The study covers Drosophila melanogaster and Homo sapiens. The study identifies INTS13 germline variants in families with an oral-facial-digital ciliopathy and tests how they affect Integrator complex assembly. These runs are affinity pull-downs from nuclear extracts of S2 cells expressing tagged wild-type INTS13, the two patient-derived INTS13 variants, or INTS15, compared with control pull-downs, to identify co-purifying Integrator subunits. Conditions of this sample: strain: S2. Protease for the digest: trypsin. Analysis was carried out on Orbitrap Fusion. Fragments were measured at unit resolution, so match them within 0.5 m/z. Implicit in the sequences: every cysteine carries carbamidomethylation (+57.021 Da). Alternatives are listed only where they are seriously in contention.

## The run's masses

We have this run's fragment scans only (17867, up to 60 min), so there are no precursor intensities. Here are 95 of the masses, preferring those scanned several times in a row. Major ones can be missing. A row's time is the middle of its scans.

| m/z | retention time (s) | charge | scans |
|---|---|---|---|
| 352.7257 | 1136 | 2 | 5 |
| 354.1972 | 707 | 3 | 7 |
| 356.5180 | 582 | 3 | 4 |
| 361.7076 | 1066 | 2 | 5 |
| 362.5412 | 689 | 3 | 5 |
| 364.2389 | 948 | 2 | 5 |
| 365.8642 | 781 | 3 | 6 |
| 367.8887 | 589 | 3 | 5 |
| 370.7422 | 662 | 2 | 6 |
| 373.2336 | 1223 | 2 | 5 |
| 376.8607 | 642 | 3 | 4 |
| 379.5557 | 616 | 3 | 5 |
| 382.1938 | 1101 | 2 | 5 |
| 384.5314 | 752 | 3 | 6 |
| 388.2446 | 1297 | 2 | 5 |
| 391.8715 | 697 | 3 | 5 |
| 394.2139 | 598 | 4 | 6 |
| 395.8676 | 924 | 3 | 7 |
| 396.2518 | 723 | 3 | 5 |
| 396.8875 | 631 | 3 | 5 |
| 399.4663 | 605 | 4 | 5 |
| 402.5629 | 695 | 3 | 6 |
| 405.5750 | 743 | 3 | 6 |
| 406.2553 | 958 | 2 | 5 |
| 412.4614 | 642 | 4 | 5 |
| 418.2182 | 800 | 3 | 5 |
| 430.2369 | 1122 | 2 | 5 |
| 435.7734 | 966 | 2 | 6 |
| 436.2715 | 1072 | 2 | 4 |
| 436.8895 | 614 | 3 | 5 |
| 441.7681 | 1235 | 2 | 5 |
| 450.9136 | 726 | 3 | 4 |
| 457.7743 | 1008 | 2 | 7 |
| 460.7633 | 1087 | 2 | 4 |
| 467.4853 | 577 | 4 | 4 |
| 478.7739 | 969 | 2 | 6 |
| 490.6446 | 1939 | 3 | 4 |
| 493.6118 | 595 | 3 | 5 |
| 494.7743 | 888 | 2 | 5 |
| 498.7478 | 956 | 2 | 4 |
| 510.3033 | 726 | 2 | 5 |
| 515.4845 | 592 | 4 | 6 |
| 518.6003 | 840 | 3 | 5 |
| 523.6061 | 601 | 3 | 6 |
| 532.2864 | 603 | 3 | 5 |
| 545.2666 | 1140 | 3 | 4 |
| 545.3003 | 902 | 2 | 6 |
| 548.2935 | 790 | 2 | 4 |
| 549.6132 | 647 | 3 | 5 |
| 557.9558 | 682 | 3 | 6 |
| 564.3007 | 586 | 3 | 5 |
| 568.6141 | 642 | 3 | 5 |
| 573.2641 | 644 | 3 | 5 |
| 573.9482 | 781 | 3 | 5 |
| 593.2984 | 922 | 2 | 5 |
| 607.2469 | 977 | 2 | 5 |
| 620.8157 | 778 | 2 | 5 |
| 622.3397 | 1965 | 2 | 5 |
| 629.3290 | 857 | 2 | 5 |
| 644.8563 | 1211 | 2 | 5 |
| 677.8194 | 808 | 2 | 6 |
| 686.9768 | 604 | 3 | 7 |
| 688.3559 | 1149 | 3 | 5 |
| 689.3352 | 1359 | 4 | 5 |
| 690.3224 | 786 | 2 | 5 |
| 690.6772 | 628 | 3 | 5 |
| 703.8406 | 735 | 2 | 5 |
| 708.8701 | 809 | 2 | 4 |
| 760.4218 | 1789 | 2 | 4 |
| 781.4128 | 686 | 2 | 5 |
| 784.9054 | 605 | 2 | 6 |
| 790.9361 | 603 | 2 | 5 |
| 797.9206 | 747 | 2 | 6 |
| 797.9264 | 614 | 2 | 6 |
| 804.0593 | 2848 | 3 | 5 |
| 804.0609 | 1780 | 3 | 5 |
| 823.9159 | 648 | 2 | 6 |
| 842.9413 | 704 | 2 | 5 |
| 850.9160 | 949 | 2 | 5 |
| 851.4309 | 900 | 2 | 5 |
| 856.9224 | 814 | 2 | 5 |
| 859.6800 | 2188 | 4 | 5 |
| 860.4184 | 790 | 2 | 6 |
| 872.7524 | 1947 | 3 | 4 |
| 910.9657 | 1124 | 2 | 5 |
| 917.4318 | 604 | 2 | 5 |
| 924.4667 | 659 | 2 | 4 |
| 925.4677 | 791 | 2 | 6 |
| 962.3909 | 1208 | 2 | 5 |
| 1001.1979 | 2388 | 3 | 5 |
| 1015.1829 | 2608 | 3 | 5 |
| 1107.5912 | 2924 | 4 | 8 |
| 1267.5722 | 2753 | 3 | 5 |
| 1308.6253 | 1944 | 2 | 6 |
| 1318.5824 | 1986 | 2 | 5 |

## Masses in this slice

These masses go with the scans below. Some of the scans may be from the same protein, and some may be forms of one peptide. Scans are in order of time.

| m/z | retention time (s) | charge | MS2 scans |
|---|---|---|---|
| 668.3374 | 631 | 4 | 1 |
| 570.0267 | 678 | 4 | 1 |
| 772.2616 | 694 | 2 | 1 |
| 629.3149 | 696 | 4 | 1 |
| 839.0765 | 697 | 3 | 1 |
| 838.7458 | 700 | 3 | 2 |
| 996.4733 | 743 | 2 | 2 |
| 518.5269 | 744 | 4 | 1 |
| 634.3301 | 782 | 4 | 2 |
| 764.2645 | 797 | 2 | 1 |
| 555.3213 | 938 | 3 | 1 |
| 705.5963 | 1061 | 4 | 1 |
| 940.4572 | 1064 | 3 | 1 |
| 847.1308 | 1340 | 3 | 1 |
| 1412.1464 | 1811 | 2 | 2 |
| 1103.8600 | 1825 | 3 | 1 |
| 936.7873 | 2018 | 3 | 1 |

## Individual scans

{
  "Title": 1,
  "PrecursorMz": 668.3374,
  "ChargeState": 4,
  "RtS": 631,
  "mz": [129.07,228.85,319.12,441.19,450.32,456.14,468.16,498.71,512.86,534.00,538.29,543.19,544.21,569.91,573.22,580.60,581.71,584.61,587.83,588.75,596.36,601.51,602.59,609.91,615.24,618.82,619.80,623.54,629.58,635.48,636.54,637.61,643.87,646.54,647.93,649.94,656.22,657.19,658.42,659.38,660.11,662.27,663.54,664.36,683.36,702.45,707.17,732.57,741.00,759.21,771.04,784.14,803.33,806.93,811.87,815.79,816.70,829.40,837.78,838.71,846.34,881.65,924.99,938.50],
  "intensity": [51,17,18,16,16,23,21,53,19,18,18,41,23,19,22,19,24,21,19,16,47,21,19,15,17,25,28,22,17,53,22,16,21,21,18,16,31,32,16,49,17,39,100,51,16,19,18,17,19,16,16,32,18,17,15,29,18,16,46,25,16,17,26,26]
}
Labelled peaks: {"y3+ +SGR": 319.12, "y4+ +H": 456.14, "y5+ +S": 543.19, "y6+ +L": 656.22, "y7+ +Q": 784.14, "y12++": 635.48, "y17++": 837.78, "b5+": 596.36, "b8++ +PTS": 441.19, "b9++ +N(deam)": 498.71, "b17++": 815.79, "a1+": 129.07, "b4+ or b14+++": 468.16}
Top candidate: RVVLKPTSN(deam)GSSSSGGDQQQLSHSGR [75%]; alternatively RVVLKPTSNGSSSSGGDQQQLSHSGR picked at isotope +1 [20%]
From: LD29862p (Q4QQB6)

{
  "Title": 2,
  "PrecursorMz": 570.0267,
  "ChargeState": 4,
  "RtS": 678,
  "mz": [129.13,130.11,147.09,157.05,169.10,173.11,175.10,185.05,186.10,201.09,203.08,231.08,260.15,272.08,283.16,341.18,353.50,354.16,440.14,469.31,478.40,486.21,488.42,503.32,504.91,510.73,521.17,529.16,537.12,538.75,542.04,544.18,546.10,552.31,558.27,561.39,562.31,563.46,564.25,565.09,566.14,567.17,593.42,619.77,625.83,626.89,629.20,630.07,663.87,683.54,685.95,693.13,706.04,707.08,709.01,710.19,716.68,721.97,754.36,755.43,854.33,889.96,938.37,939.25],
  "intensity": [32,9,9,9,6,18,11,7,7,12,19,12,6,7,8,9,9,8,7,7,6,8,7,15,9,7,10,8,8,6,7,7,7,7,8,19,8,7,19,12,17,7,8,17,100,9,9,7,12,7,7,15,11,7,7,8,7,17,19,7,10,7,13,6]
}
Labelled peaks: {"y1+ +R": 175.10, "y9++": 629.20, "y10++ +I": 685.95, "y11++ +H": 754.36, "y11+++": 503.32, "y15++": 938.37, "y15+++": 625.83, "y17+++ +SD": 693.13, "b2+ +LS": 201.09, "b10++": 510.73, "y1-H2O+": 157.05, "y4-NH3+": 552.31, "a2+": 173.11, "a3+": 260.15}
Top candidate: LSSDPAAQHIYICDHHKER [99%]
From: Histone deacetylase complex subunit SAP30 homolog (Sap30, Q9VXB3)

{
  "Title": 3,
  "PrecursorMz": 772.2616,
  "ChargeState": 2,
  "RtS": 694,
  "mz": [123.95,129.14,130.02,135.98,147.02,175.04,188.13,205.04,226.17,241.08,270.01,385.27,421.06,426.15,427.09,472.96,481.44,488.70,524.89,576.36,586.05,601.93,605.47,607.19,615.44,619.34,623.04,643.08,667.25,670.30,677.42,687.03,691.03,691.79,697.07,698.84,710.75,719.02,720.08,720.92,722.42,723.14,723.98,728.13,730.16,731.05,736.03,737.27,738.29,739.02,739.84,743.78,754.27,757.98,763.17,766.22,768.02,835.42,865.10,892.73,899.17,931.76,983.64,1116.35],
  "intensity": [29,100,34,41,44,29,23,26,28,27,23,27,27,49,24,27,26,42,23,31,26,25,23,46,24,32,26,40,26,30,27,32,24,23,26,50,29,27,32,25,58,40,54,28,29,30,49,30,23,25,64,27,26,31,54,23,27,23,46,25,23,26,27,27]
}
Labelled peaks: {"y3+ +MRD": 421.06, "y5+ +GE": 607.19, "y6+ +E": 736.03, "y7+ +E": 865.10, "y10++ +DDD": 605.47, "y11++ +E": 670.30, "y12++ +M(ox)": 743.78, "b2+ +GM(ox)": 205.04, "y6-NH3+": 719.02, "precursor-H2O++": 763.17}
Top candidate: GM(ox)EDDDEEGEMRD [90%]
From: Small nuclear ribonucleoprotein F (SmF, Q24297)

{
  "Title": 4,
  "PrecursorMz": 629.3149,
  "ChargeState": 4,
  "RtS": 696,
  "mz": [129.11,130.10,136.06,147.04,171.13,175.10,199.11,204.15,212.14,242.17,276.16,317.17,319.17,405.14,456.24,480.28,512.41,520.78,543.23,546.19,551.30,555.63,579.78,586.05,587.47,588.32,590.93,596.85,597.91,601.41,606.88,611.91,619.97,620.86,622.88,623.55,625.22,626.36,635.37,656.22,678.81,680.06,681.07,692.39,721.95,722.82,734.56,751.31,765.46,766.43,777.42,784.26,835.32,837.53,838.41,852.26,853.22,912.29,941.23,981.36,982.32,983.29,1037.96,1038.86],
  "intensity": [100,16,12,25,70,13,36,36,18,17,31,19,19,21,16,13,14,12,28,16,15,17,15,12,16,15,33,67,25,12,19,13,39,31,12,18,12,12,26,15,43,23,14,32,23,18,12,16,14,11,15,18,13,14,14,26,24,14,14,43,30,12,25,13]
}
Labelled peaks: {"y1+ +R": 175.10, "y3+ +SG": 319.17, "y4+ +H": 456.24, "y5+ +S": 543.23, "y6+ +L": 656.22, "y7+ +Q": 784.26, "y8+ +Q": 912.29, "y9++ +Q": 520.78, "y11++ +GD": 606.88, "y12++ +G": 635.37, "y13++ +S": 678.81, "y21++": 1037.96, "y21+++": 692.39, "b2+ +VV": 199.11, "b12++": 579.78, "b13++ +S": 622.88, "b15++ +GG": 680.06, "a2+": 171.13}
Top candidate: VVLKPTSNGSSSSGGDQQQLSHSGR picked at isotope +1 [95%]
From: LD29862p (Q4QQB6)

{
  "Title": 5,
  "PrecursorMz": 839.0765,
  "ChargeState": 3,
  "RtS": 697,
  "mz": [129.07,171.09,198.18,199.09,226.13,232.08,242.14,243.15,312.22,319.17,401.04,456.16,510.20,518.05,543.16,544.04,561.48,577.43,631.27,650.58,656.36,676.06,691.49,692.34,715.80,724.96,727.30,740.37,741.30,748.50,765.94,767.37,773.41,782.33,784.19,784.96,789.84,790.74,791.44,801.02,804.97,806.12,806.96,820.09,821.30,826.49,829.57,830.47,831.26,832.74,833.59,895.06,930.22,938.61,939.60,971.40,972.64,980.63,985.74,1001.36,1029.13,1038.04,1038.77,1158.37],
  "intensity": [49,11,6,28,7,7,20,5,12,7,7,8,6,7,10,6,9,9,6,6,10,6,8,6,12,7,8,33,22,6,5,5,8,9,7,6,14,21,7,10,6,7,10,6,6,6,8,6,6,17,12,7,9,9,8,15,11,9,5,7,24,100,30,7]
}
Labelled peaks: {"y2+ +GR": 232.08, "y3+ +S": 319.17, "y4+ +H": 456.16, "y5+ +S": 543.16, "y6+ +L": 656.36, "y7+ +Q": 784.19, "y15++": 765.94, "y21++": 1038.04, "b2+ +VV": 199.09, "b3+ +L": 312.22, "y20-H2O++": 980.63, "y21-H2O++": 1029.13, "a2+": 171.09, "precursor-H2O+++": 832.74}
Top candidate: VVLKPTSN(deam)GSSSSGGDQQQLSHSGR picked at isotope +1 [80%]
From: LD29862p (Q4QQB6), if the peptide is right

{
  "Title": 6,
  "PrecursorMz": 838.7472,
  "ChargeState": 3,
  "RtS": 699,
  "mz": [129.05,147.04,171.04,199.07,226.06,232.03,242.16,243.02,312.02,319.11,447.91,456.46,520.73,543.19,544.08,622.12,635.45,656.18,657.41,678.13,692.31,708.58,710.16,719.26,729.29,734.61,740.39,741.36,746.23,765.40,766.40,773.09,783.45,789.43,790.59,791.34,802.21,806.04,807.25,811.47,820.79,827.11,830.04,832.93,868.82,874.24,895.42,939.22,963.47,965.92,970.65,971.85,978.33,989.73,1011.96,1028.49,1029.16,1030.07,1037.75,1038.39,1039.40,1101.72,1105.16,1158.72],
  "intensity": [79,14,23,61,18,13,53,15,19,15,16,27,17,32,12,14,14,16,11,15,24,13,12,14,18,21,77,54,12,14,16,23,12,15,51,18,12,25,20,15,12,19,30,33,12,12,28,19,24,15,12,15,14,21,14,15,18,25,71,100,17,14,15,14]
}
Labelled peaks: {"y2+ +GR": 232.03, "y3+ +S": 319.11, "y5+ +SH": 543.19, "y6+ +L": 656.18, "y9++ +QQQ": 520.73, "y12++ +GGD": 635.45, "y19++": 939.22, "y20++ +T": 989.73, "y21++ +P": 1038.39, "b2+ +VV": 199.07, "b3+ +L": 312.02, "b17++": 802.21, "b21++": 1030.07, "a2+": 171.04, "y18++ or y8-NH3+": 895.42, "y23++ or b12+": 1158.72, "precursor-H2O+++": 832.93, "y5+ 13C": 544.08}
Top candidate: VVLKPTSN(deam)GSSSSGGDQQQLSHSGR [85%]; alternatively VVLKPTSNGSSSSGGDQQQLSHSGR picked at isotope +1 [5%]
From: LD29862p (Q4QQB6)

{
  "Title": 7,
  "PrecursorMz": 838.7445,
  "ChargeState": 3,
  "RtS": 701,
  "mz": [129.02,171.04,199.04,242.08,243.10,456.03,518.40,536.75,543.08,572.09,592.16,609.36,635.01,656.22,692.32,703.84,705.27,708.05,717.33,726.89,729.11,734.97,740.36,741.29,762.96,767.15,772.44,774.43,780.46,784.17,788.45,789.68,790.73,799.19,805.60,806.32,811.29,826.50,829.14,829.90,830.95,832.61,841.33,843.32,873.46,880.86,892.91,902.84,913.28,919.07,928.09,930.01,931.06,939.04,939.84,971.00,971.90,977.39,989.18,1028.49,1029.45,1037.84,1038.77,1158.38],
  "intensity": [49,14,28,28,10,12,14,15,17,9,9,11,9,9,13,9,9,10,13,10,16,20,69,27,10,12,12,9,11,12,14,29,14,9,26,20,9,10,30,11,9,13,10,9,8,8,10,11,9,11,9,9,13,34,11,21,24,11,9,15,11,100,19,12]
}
Same precursor as scan 6 and at about the same time. Recurring here: scan 6's b2+, y5+, y6+ and y19++.
Labelled peaks: {"y5+": 543.08, "y6+ +L": 656.22, "y19++": 939.04, "y21++ +PT": 1037.84, "b2+ +VV": 199.04, "y17-H2O++": 829.14, "b19++ or y19-H2O++": 930.01}
Top candidate: VVLKPTSN(deam)GSSSSGGDQQQLSHSGR [55%]; alternatively VVLKPTSNGSSSSGGDQQ(deam)QLSHSGR [10%]
From: LD29862p (Q4QQB6), if the peptide is right

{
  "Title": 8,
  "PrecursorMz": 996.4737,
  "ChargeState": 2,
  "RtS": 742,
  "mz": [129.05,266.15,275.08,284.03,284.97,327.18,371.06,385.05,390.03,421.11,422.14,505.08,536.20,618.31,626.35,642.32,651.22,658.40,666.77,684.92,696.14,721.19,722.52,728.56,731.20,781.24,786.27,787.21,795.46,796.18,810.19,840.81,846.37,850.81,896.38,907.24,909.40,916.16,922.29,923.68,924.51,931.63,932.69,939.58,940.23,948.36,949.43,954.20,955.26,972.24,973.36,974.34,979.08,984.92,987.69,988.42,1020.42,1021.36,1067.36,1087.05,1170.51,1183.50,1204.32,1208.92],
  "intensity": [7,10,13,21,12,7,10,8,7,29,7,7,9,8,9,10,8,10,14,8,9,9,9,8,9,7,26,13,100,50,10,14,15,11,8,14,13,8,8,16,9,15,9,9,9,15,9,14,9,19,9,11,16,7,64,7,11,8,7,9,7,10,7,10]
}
Labelled peaks: {"y2+ +HK": 284.03, "y3+ +H": 421.11, "y4+ +D": 536.20, "y5+ +C": 696.14, "y7+ +YI": 972.24, "y13++": 795.46, "y15++ +SD": 896.38, "b7+": 642.32, "b9+ +QH": 907.24, "b10+ +I": 1020.42, "b11+ +Y": 1183.50, "y1-H2O+": 129.05, "y2-H2O+": 266.15, "y8-H2O+": 1067.36, "y9-H2O+": 1204.32, "b4-H2O+": 385.05, "b14++ or y13-H2O++": 786.27, "precursor-H2O++": 987.69, "y3+ 13C": 422.14, "y7+ 13C": 973.36, "b10+ 13C": 1021.36}
Top candidate: LSSDPAAQHIYICDHHK [99%]
From: Histone deacetylase complex subunit SAP30 homolog (Sap30, Q9VXB3)

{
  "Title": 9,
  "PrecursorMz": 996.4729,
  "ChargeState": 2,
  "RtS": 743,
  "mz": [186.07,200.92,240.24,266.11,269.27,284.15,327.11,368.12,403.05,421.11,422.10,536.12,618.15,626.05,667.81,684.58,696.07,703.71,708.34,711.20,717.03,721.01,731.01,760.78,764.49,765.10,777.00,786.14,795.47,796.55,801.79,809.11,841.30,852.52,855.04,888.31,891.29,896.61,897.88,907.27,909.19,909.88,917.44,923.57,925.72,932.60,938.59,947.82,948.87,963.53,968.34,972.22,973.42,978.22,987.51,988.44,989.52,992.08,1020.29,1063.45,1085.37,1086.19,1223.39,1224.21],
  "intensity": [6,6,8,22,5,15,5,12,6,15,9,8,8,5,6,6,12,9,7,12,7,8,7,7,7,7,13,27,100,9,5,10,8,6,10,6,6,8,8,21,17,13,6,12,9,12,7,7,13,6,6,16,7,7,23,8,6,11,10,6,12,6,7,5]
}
The same precursor as scan 8 and at about the same time. Shared peaks include scan 8's b10+, y2+, y3+, y4+, y5+, y7+, y13++ and y15++.
Labelled peaks: {"y2+ +HK": 284.15, "y3+ +H": 421.11, "y4+ +D": 536.12, "y5+ +C": 696.07, "y6+ +I": 809.11, "y7+ +Y": 972.22, "y8+ +I": 1085.37, "y11++ +AQH": 711.20, "y13++ +PA": 795.47, "y15++ +SD": 896.61, "b2+ +LS": 200.92, "b9+": 907.27, "b10+ +I": 1020.29, "y2-H2O+": 266.11, "b14++ or y13-H2O++": 786.14, "precursor-H2O++": 987.51, "y8+ 13C": 1086.19}
Top candidate: LSSDPAAQHIYICDHHK [99%]
From: Histone deacetylase complex subunit SAP30 homolog (Sap30, Q9VXB3)

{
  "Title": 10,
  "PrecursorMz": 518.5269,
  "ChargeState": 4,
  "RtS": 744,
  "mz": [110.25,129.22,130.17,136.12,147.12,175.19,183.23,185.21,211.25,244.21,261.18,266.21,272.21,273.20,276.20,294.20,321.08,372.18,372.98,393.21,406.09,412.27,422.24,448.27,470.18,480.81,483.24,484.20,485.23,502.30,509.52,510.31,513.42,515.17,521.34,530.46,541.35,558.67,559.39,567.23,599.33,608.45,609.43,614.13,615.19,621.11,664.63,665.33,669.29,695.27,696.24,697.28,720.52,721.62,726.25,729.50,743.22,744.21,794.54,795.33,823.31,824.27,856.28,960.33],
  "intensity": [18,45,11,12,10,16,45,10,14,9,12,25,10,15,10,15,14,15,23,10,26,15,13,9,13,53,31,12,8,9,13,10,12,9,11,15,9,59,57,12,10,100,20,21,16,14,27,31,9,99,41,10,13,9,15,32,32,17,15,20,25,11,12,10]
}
Labelled peaks: {"y1+ +R": 175.19, "y2+ +T": 276.20, "y4+ +HG": 470.18, "y6+ +PQ": 695.27, "y7+ +K": 823.31, "y7++": 412.27, "y8+ +H": 960.33, "y10++ +GV": 558.67, "y10+++": 372.98, "y11++ +V": 608.45, "y11+++": 406.09, "y12++ +I": 665.33, "y13++ +E": 729.50, "y14++ +M": 795.33, "y17+++ +SGQ": 621.11, "b2+ +PI": 211.25, "b5+ +SGQ": 483.24, "b6+ +M": 614.13, "b7+ +E": 743.22, "b8+ +I": 856.28, "b7-NH3+": 726.25, "a2+": 183.23, "y8++ or y13-H2O+++": 480.81, "y9++ or y14+++": 530.46, "b5+ 13C": 484.20, "y6+ 13C": 696.24, "b7+ 13C": 744.21, "y7+ 13C": 824.27}
Top candidate: PISGQMEIVGVHKPQHGTR [99%]
From: GH21273p (BEST:LD29996, Q9VNA3)

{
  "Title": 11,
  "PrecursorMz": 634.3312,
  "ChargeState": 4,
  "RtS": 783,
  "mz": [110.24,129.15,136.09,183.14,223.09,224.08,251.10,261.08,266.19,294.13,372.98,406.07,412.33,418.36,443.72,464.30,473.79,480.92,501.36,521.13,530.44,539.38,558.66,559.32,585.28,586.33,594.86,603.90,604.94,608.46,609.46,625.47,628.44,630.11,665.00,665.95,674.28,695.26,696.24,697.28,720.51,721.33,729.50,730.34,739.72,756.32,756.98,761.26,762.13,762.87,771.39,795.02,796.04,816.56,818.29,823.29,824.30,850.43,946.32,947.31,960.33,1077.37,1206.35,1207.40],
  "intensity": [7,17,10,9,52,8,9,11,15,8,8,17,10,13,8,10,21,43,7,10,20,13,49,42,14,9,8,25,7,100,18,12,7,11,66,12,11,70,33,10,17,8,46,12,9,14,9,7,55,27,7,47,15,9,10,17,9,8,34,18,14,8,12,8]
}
Relative to scan 10, the neutral mass is about 463.22 Da heavier. Recurring here: that scan's y7++, y8+, y10++, y11++, y11+++, y12++, y13++ and y14++. Moved by the same mass: scan 10's b2+ to 674.28 (b6+ here), b5+ to 946.32 (b9+ here), b6+ to 1077.37 (b10+ here), b7+ to 1206.35 (b11+ here).
Labelled peaks: {"y6+": 695.26, "y7+ +K": 823.29, "y7++": 412.33, "y8+ +H": 960.33, "y10++ +GV": 558.66, "y11++ +V": 608.46, "y11+++": 406.07, "y12++ +I": 665.00, "y12+++": 443.72, "y13++ +E": 729.50, "y14++ +M": 795.02, "y21+++": 762.13, "y22+++ +Y": 816.56, "b2+ +SY": 251.10, "b4+ +GR": 464.30, "b6+ +PI": 674.28, "b7+ +S": 761.26, "b8+ +G": 818.29, "b9+ +Q": 946.32, "b9++": 473.79, "b10+ +M": 1077.37, "b10++": 539.38, "b11+ +E": 1206.35, "b11++": 603.90, "y13-H2O++": 720.51, "b11-H2O++": 594.86, "a2+": 223.09, "y14+++ or y9++": 530.44, "precursor-H2O++++": 630.11, "Y immonium": 136.09, "y6+ 13C": 696.24, "y7+ 13C": 824.30, "b9+ 13C": 947.31, "b11+ 13C": 1207.40}
Top candidate: SYGRPISGQMEIVGVHKPQHGTR [99%]
From: GH21273p (BEST:LD29996, Q9VNA3)

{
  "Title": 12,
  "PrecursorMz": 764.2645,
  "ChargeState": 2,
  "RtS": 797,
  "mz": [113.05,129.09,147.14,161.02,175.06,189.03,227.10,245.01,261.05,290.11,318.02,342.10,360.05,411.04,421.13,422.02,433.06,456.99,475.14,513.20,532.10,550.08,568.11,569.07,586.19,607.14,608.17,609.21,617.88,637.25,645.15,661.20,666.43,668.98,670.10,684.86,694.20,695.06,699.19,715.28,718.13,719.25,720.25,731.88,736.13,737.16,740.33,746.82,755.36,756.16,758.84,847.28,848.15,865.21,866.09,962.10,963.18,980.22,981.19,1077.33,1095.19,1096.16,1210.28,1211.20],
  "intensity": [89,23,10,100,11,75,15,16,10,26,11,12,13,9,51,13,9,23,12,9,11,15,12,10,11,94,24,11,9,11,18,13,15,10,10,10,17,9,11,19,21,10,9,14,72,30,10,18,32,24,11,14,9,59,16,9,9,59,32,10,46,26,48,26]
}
Relative to scan 3, the neutral mass is about 15.99 Da lighter. Shared peaks include that scan's y3+, y5+, y6+, y7+ and y11++. Moved by the same mass: scan 3's b2+ to 189.03.
Labelled peaks: {"y2+ +RD": 290.11, "y3+ +M": 421.13, "y4+ +E": 550.08, "y5+ +G": 607.14, "y6+ +E": 736.13, "y7+ +E": 865.21, "y8+ +D": 980.22, "y9+ +D": 1095.19, "y10+ +D": 1210.28, "y11++ +E": 670.10, "b2+ +GM": 189.03, "b3+ +E": 318.02, "b4+ +D": 433.06, "y4-H2O+": 532.10, "y6-H2O+": 718.13, "b6-H2O+": 645.15, "a2+": 161.02, "precursor-H2O++": 755.36, "y3+ 13C": 422.02, "y5+ 13C": 608.17, "y6-H2O+ 13C": 719.25, "y6+ 13C": 737.16, "y7+ 13C": 866.09, "y8+ 13C": 981.19, "y9+ 13C": 1096.16, "y10+ 13C": 1211.20}
Top candidate: GMEDDDEEGEMRD [99%]
From: Small nuclear ribonucleoprotein F (SmF, Q24297)

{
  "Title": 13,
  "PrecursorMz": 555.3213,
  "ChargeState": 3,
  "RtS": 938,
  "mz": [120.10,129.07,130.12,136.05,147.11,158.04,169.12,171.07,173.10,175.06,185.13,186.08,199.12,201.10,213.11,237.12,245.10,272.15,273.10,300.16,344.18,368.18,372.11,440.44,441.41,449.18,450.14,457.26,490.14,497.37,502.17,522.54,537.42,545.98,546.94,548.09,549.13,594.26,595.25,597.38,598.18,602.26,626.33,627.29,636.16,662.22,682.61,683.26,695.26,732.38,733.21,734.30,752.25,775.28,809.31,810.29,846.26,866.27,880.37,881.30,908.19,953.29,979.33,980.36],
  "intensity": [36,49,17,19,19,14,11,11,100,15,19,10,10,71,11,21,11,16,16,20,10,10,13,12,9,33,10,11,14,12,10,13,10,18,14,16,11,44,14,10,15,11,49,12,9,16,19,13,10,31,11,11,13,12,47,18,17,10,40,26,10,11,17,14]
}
Labelled peaks: {"y1+ +R": 175.06, "y4+ +PKP": 497.37, "y5+ +P": 594.26, "y6+ +T": 695.26, "y7+ +G": 752.25, "y8+ +G": 809.31, "y9+ +A": 880.37, "y10+ +V": 979.33, "y10++": 490.14, "y14++": 626.33, "y15++ +L": 683.26, "y16++ +V": 732.38, "b2+ +TV": 201.10, "b3+ +V": 300.16, "y1-NH3+": 158.04, "a2+": 173.10, "y2+ or a3+": 272.15, "y5+ 13C": 595.25, "y8+ 13C": 810.29, "y9+ 13C": 881.30}
Top candidate: TVVLGSGAVAGGTPPKPR [99%]
From: LD29862p (Q4QQB6)

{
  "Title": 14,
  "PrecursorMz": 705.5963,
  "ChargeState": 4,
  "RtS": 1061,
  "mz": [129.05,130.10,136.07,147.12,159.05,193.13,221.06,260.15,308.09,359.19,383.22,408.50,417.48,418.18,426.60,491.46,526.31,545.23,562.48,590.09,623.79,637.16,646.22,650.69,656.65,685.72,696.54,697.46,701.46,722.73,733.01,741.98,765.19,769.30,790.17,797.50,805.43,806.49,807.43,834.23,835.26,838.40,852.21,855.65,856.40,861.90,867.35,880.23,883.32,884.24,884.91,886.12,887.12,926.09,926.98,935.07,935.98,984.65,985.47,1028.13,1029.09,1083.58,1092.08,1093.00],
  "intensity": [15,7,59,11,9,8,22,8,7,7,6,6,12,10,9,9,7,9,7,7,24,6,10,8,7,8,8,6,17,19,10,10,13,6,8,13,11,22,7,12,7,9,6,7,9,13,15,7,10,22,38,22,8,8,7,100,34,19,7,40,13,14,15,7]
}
Labelled peaks: {"y1+ +K": 147.12, "y2+ +I": 260.15, "y3+ +V": 359.19, "y4+ +W": 545.23, "y6+ +SH": 769.30, "y7+ +N": 883.32, "y12++": 741.98, "y13++ +E": 806.49, "y14++ +V": 856.40, "y15++ +G": 884.91, "y15+++": 590.09, "y16++ +T": 935.07, "y16+++": 623.79, "y17++ +V": 984.65, "y18++ +S": 1028.13, "y18+++": 685.72, "y19++ +Q": 1092.08, "y21+++ +GQ": 790.17, "y23+++ +GS": 838.40, "y24+++ +S": 867.35, "b2+ +YG": 221.06, "b3+ +S": 308.09, "b7+": 637.16, "b8+ +Q": 765.19, "b9+ +S": 852.21, "b17++": 861.90, "y1-H2O+": 129.05, "y16-H2O++": 926.09, "b9-H2O+": 834.23, "a2+": 193.13, "b16++ or y13-H2O++": 797.50, "precursor-H2O++++": 701.46, "Y immonium": 136.07, "W immonium": 159.05}
Top candidate: YGSGSGQQSVTGVEQKEDVNSHWVIK [99%]
From: GH21273p (BEST:LD29996, Q9VNA3)

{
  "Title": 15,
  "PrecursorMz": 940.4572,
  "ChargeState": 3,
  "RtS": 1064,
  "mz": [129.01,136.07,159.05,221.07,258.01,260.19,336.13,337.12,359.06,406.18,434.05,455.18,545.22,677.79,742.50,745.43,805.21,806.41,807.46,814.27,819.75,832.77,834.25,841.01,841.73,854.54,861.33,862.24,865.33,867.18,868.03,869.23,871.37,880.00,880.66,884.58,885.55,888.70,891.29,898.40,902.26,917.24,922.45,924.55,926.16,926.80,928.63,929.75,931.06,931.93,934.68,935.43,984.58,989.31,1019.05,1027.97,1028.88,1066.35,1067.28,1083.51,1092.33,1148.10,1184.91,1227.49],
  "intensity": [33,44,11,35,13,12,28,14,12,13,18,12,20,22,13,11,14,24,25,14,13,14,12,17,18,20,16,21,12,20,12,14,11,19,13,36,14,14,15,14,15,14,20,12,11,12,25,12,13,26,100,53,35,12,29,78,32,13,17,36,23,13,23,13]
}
Same neutral mass as scan 14, in a different charge state and at about the same time. Recurring here: scan 14's b17++, y2+, y4+, y13++, y15++, y16++, y17++ and y18++.
Labelled peaks: {"y2+ +IK": 260.19, "y4+ +WV": 545.22, "y13++": 806.41, "y15++ +GV": 884.58, "y16++ +T": 935.43, "y17++ +V": 984.58, "y18++ +S": 1027.97, "y21++ +GQQ": 1184.91, "b2+ +YG": 221.07, "b17++": 862.24, "y1-H2O+": 129.01, "b9-H2O+": 834.25, "y19++ or b12-NH3+": 1092.33, "precursor-H2O+++": 934.68, "Y immonium": 136.07, "W immonium": 159.05}
Top candidate: YGSGSGQQSVTGVEQKEDVNSHWVIK [99%]
From: GH21273p (BEST:LD29996, Q9VNA3)

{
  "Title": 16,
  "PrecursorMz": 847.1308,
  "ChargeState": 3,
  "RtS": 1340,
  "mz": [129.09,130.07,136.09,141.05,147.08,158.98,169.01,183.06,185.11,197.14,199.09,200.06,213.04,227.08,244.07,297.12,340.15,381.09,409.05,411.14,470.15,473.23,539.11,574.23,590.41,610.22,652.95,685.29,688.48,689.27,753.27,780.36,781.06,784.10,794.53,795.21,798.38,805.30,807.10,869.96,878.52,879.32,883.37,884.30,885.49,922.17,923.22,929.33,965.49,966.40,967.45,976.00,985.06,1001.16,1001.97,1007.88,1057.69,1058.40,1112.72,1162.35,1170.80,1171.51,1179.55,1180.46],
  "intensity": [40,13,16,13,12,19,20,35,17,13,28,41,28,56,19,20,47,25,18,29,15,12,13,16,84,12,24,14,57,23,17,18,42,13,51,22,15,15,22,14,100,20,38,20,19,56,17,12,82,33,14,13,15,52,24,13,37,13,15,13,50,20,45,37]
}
Labelled peaks: {"y1+ +K": 147.08, "y5+": 574.23, "y8+ +PLV": 883.37, "y11+ +PAK": 1179.55, "y11++": 590.41, "y13++ +PV": 688.48, "y15++ +PD": 794.53, "y17++ +PA": 878.52, "y18++ +S": 922.17, "y19++ +S": 965.49, "y20++ +A": 1001.16, "y21++ +L": 1057.69, "y23++ +PE": 1170.80, "y23+++": 781.06, "b2+ +AQ": 200.06, "b3+ +P": 297.12, "b5+ +EL": 539.11, "b6+ +A": 610.22, "b8+ +SS": 784.10, "y1-H2O+": 129.09, "b4-NH3+": 409.05, "y8+ 13C": 884.30, "y11+ 13C": 1180.46}
Top candidate: AQPELASSPAPDPVPAKPLVAQVEK [99%]
From: LD29862p (Q4QQB6)

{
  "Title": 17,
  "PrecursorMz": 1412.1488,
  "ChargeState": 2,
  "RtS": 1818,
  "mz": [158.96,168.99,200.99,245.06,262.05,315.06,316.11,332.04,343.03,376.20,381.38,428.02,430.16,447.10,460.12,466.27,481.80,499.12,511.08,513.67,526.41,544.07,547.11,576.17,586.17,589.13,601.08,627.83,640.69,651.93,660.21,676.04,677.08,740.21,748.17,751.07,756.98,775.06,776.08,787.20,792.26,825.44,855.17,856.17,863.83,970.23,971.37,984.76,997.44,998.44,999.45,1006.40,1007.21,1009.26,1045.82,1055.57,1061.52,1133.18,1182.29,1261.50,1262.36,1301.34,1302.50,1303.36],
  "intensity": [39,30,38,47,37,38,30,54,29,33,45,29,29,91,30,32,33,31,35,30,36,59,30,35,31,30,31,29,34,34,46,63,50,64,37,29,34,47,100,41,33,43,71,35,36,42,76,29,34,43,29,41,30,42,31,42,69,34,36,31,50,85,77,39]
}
Labelled peaks: {"y3+ +GQK": 332.04, "y4+ +N(deam)": 447.10, "y5+ +E": 576.17, "y7+ +TV": 776.08, "y9+ +TE": 1006.40, "y12+ +PPT": 1301.34, "b5+": 547.11, "b6+ +E": 676.04, "b7+ +V": 775.06, "y4-NH3+": 430.16, "b3-H2O+": 343.03, "W immonium": 158.96, "y9+ 13C": 1007.21, "y12+ 13C": 1302.50}
Top candidate: SSWADEVELDYGGLPPTTETVEN(deam)GQK [85%]
From: Eukaryotic translation initiation factor 3 subunit G-1 (eIF3g1, Q9W4X7)

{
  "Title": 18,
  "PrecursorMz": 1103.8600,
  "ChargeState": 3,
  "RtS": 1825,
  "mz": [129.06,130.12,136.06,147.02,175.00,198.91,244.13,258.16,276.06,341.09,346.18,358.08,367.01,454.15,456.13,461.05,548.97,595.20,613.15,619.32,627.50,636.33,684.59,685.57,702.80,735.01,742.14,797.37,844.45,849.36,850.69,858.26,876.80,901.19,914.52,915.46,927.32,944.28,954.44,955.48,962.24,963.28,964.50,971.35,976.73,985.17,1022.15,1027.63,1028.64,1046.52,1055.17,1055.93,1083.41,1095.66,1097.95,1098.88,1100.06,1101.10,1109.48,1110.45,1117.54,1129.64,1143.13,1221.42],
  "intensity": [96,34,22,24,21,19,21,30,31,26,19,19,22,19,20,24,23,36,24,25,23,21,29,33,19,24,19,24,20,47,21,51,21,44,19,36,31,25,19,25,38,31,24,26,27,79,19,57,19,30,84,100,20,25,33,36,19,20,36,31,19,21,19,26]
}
Labelled peaks: {"y1+ +K": 147.02, "y2+ +E": 276.06, "y7+": 849.36, "y8+ +L": 962.24, "y9+ +F": 1109.48, "y10++ +Q": 619.32, "y15++": 927.32, "y23+++": 901.19, "y26+++ +PGP": 985.17, "y27+++ +K": 1027.63, "b3+ +NDK": 358.08, "b12++": 636.33, "b16++": 858.26, "b18++ +II": 971.35, "b20++ +MQ": 1101.10, "b28+++": 1055.17, "y1-H2O+": 129.06, "b3-NH3+": 341.09, "precursor-H2O+++": 1097.95, "y9+ 13C": 1110.45}
Top candidate: NDKPGPNSQTTMVSEEIIMQFLNSKEDEK [99%]
From: Eukaryotic translation initiation factor 3 subunit G-1 (eIF3g1, Q9W4X7)

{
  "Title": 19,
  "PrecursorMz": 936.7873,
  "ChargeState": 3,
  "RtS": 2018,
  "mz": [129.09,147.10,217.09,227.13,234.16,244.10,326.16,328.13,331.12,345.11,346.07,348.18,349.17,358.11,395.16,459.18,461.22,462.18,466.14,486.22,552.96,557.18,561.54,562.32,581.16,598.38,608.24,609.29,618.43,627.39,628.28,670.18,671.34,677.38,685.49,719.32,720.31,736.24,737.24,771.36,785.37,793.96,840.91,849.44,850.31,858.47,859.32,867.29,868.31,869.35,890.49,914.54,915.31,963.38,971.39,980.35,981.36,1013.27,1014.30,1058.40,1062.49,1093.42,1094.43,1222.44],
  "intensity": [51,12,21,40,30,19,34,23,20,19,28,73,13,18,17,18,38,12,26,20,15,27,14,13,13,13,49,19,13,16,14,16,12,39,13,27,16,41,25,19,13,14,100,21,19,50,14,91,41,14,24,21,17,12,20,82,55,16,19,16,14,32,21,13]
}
Against scan 18, the neutral mass is about 501.22 Da lighter. Shared peaks include that scan's b3+, b16++, b18++ and y1+. Shifted by that mass: scan 18's y7+ to 348.18 (y3+ here), y8+ to 461.22 (y4+ here), y9+ to 608.24 (y5+ here).
Labelled peaks: {"y1+ +K": 147.10, "y2+ +S": 234.16, "y3+ +N": 348.18, "y4+ +L": 461.22, "y5+ +F": 608.24, "y6+ +Q": 736.24, "y7+ +M": 867.29, "y8+ +I": 980.35, "y9+ +I": 1093.42, "y10+ +E": 1222.44, "b3+ +NDK": 358.11, "b15++": 793.96, "b16++ +E": 858.47, "b18++ +II": 971.39, "y1-H2O+": 129.09, "y2-NH3+": 217.09, "y3-NH3+": 331.12, "b12-H2O++": 627.39, "a6+": 581.16, "b16-H2O++ or y7-H2O+": 849.44, "y4+ 13C": 462.18, "y6+ 13C": 737.24, "y7+ 13C": 868.31, "y8+ 13C": 981.36, "y9+ 13C": 1094.43}
Top candidate: NDKPGPNSQTTMVSEEIIMQFLNSK [99%]
From: Eukaryotic translation initiation factor 3 subunit G-1 (eIF3g1, Q9W4X7)

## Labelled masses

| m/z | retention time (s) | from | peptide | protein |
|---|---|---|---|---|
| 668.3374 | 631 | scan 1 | RVVLKPTSN(deam)GSSSSGGDQQQLSHSGR (modification uncertain) | LD29862p (Q4QQB6) |
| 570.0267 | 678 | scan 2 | LSSDPAAQHIYICDHHKER | Sap30 |
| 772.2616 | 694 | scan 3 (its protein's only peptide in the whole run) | GM(ox)EDDDEEGEMRD | SmF (rests on one peptide) |
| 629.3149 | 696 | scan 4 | VVLKPTSNGSSSSGGDQQQLSHSGR picked at isotope +1 | LD29862p (Q4QQB6) |
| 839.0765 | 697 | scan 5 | VVLKPTSN(deam)GSSSSGGDQQQLSHSGR picked at isotope +1 (uncertain) | LD29862p (Q4QQB6), if the peptide is right |
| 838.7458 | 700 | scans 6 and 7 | VVLKPTSN(deam)GSSSSGGDQQQLSHSGR (modification uncertain) | LD29862p (Q4QQB6) |
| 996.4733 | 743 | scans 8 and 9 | LSSDPAAQHIYICDHHK | Sap30 |
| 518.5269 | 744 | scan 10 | PISGQMEIVGVHKPQHGTR | GH21273p (Q9VNA3) |
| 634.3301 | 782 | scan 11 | SYGRPISGQMEIVGVHKPQHGTR | GH21273p (Q9VNA3) |
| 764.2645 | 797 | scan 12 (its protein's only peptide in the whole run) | GMEDDDEEGEMRD | SmF (rests on one peptide) |
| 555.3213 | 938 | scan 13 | TVVLGSGAVAGGTPPKPR | LD29862p (Q4QQB6) |
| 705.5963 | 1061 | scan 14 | YGSGSGQQSVTGVEQKEDVNSHWVIK | GH21273p (Q9VNA3) |
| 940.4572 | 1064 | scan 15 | YGSGSGQQSVTGVEQKEDVNSHWVIK | GH21273p (Q9VNA3) |
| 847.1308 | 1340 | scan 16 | AQPELASSPAPDPVPAKPLVAQVEK | LD29862p (Q4QQB6) |
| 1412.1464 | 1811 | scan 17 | SSWADEVELDYGGLPPTTETVEN(deam)GQK | eIF3g1 |
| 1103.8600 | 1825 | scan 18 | NDKPGPNSQTTMVSEEIIMQFLNSKEDEK | eIF3g1 |
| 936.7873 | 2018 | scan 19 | NDKPGPNSQTTMVSEEIIMQFLNSK | eIF3g1 |

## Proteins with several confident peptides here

- Scans 1, 4, 6, 13 and 16: 4 peptides of LD29862p (Q4QQB6). These scans cover residues 173-197, 1010-1027 and 1105-1130 of its 1203 residues. Scans 5 and 7 may belong here too.
- Scans 2, 8 and 9: 2 peptides of Histone deacetylase complex subunit SAP30 homolog (Sap30, Q9VXB3). These scans cover residues 53-71 of its 173 residues.
- Scans 10, 11, 14 and 15: 3 peptides of GH21273p (BEST:LD29996, Q9VNA3). These scans cover residues 51-76 and 168-190 of its 216 residues.
- Scans 17, 18 and 19: 3 peptides of Eukaryotic translation initiation factor 3 subunit G-1 (eIF3g1, Q9W4X7). These scans cover residues 9-34 and 79-107 of its 269 residues.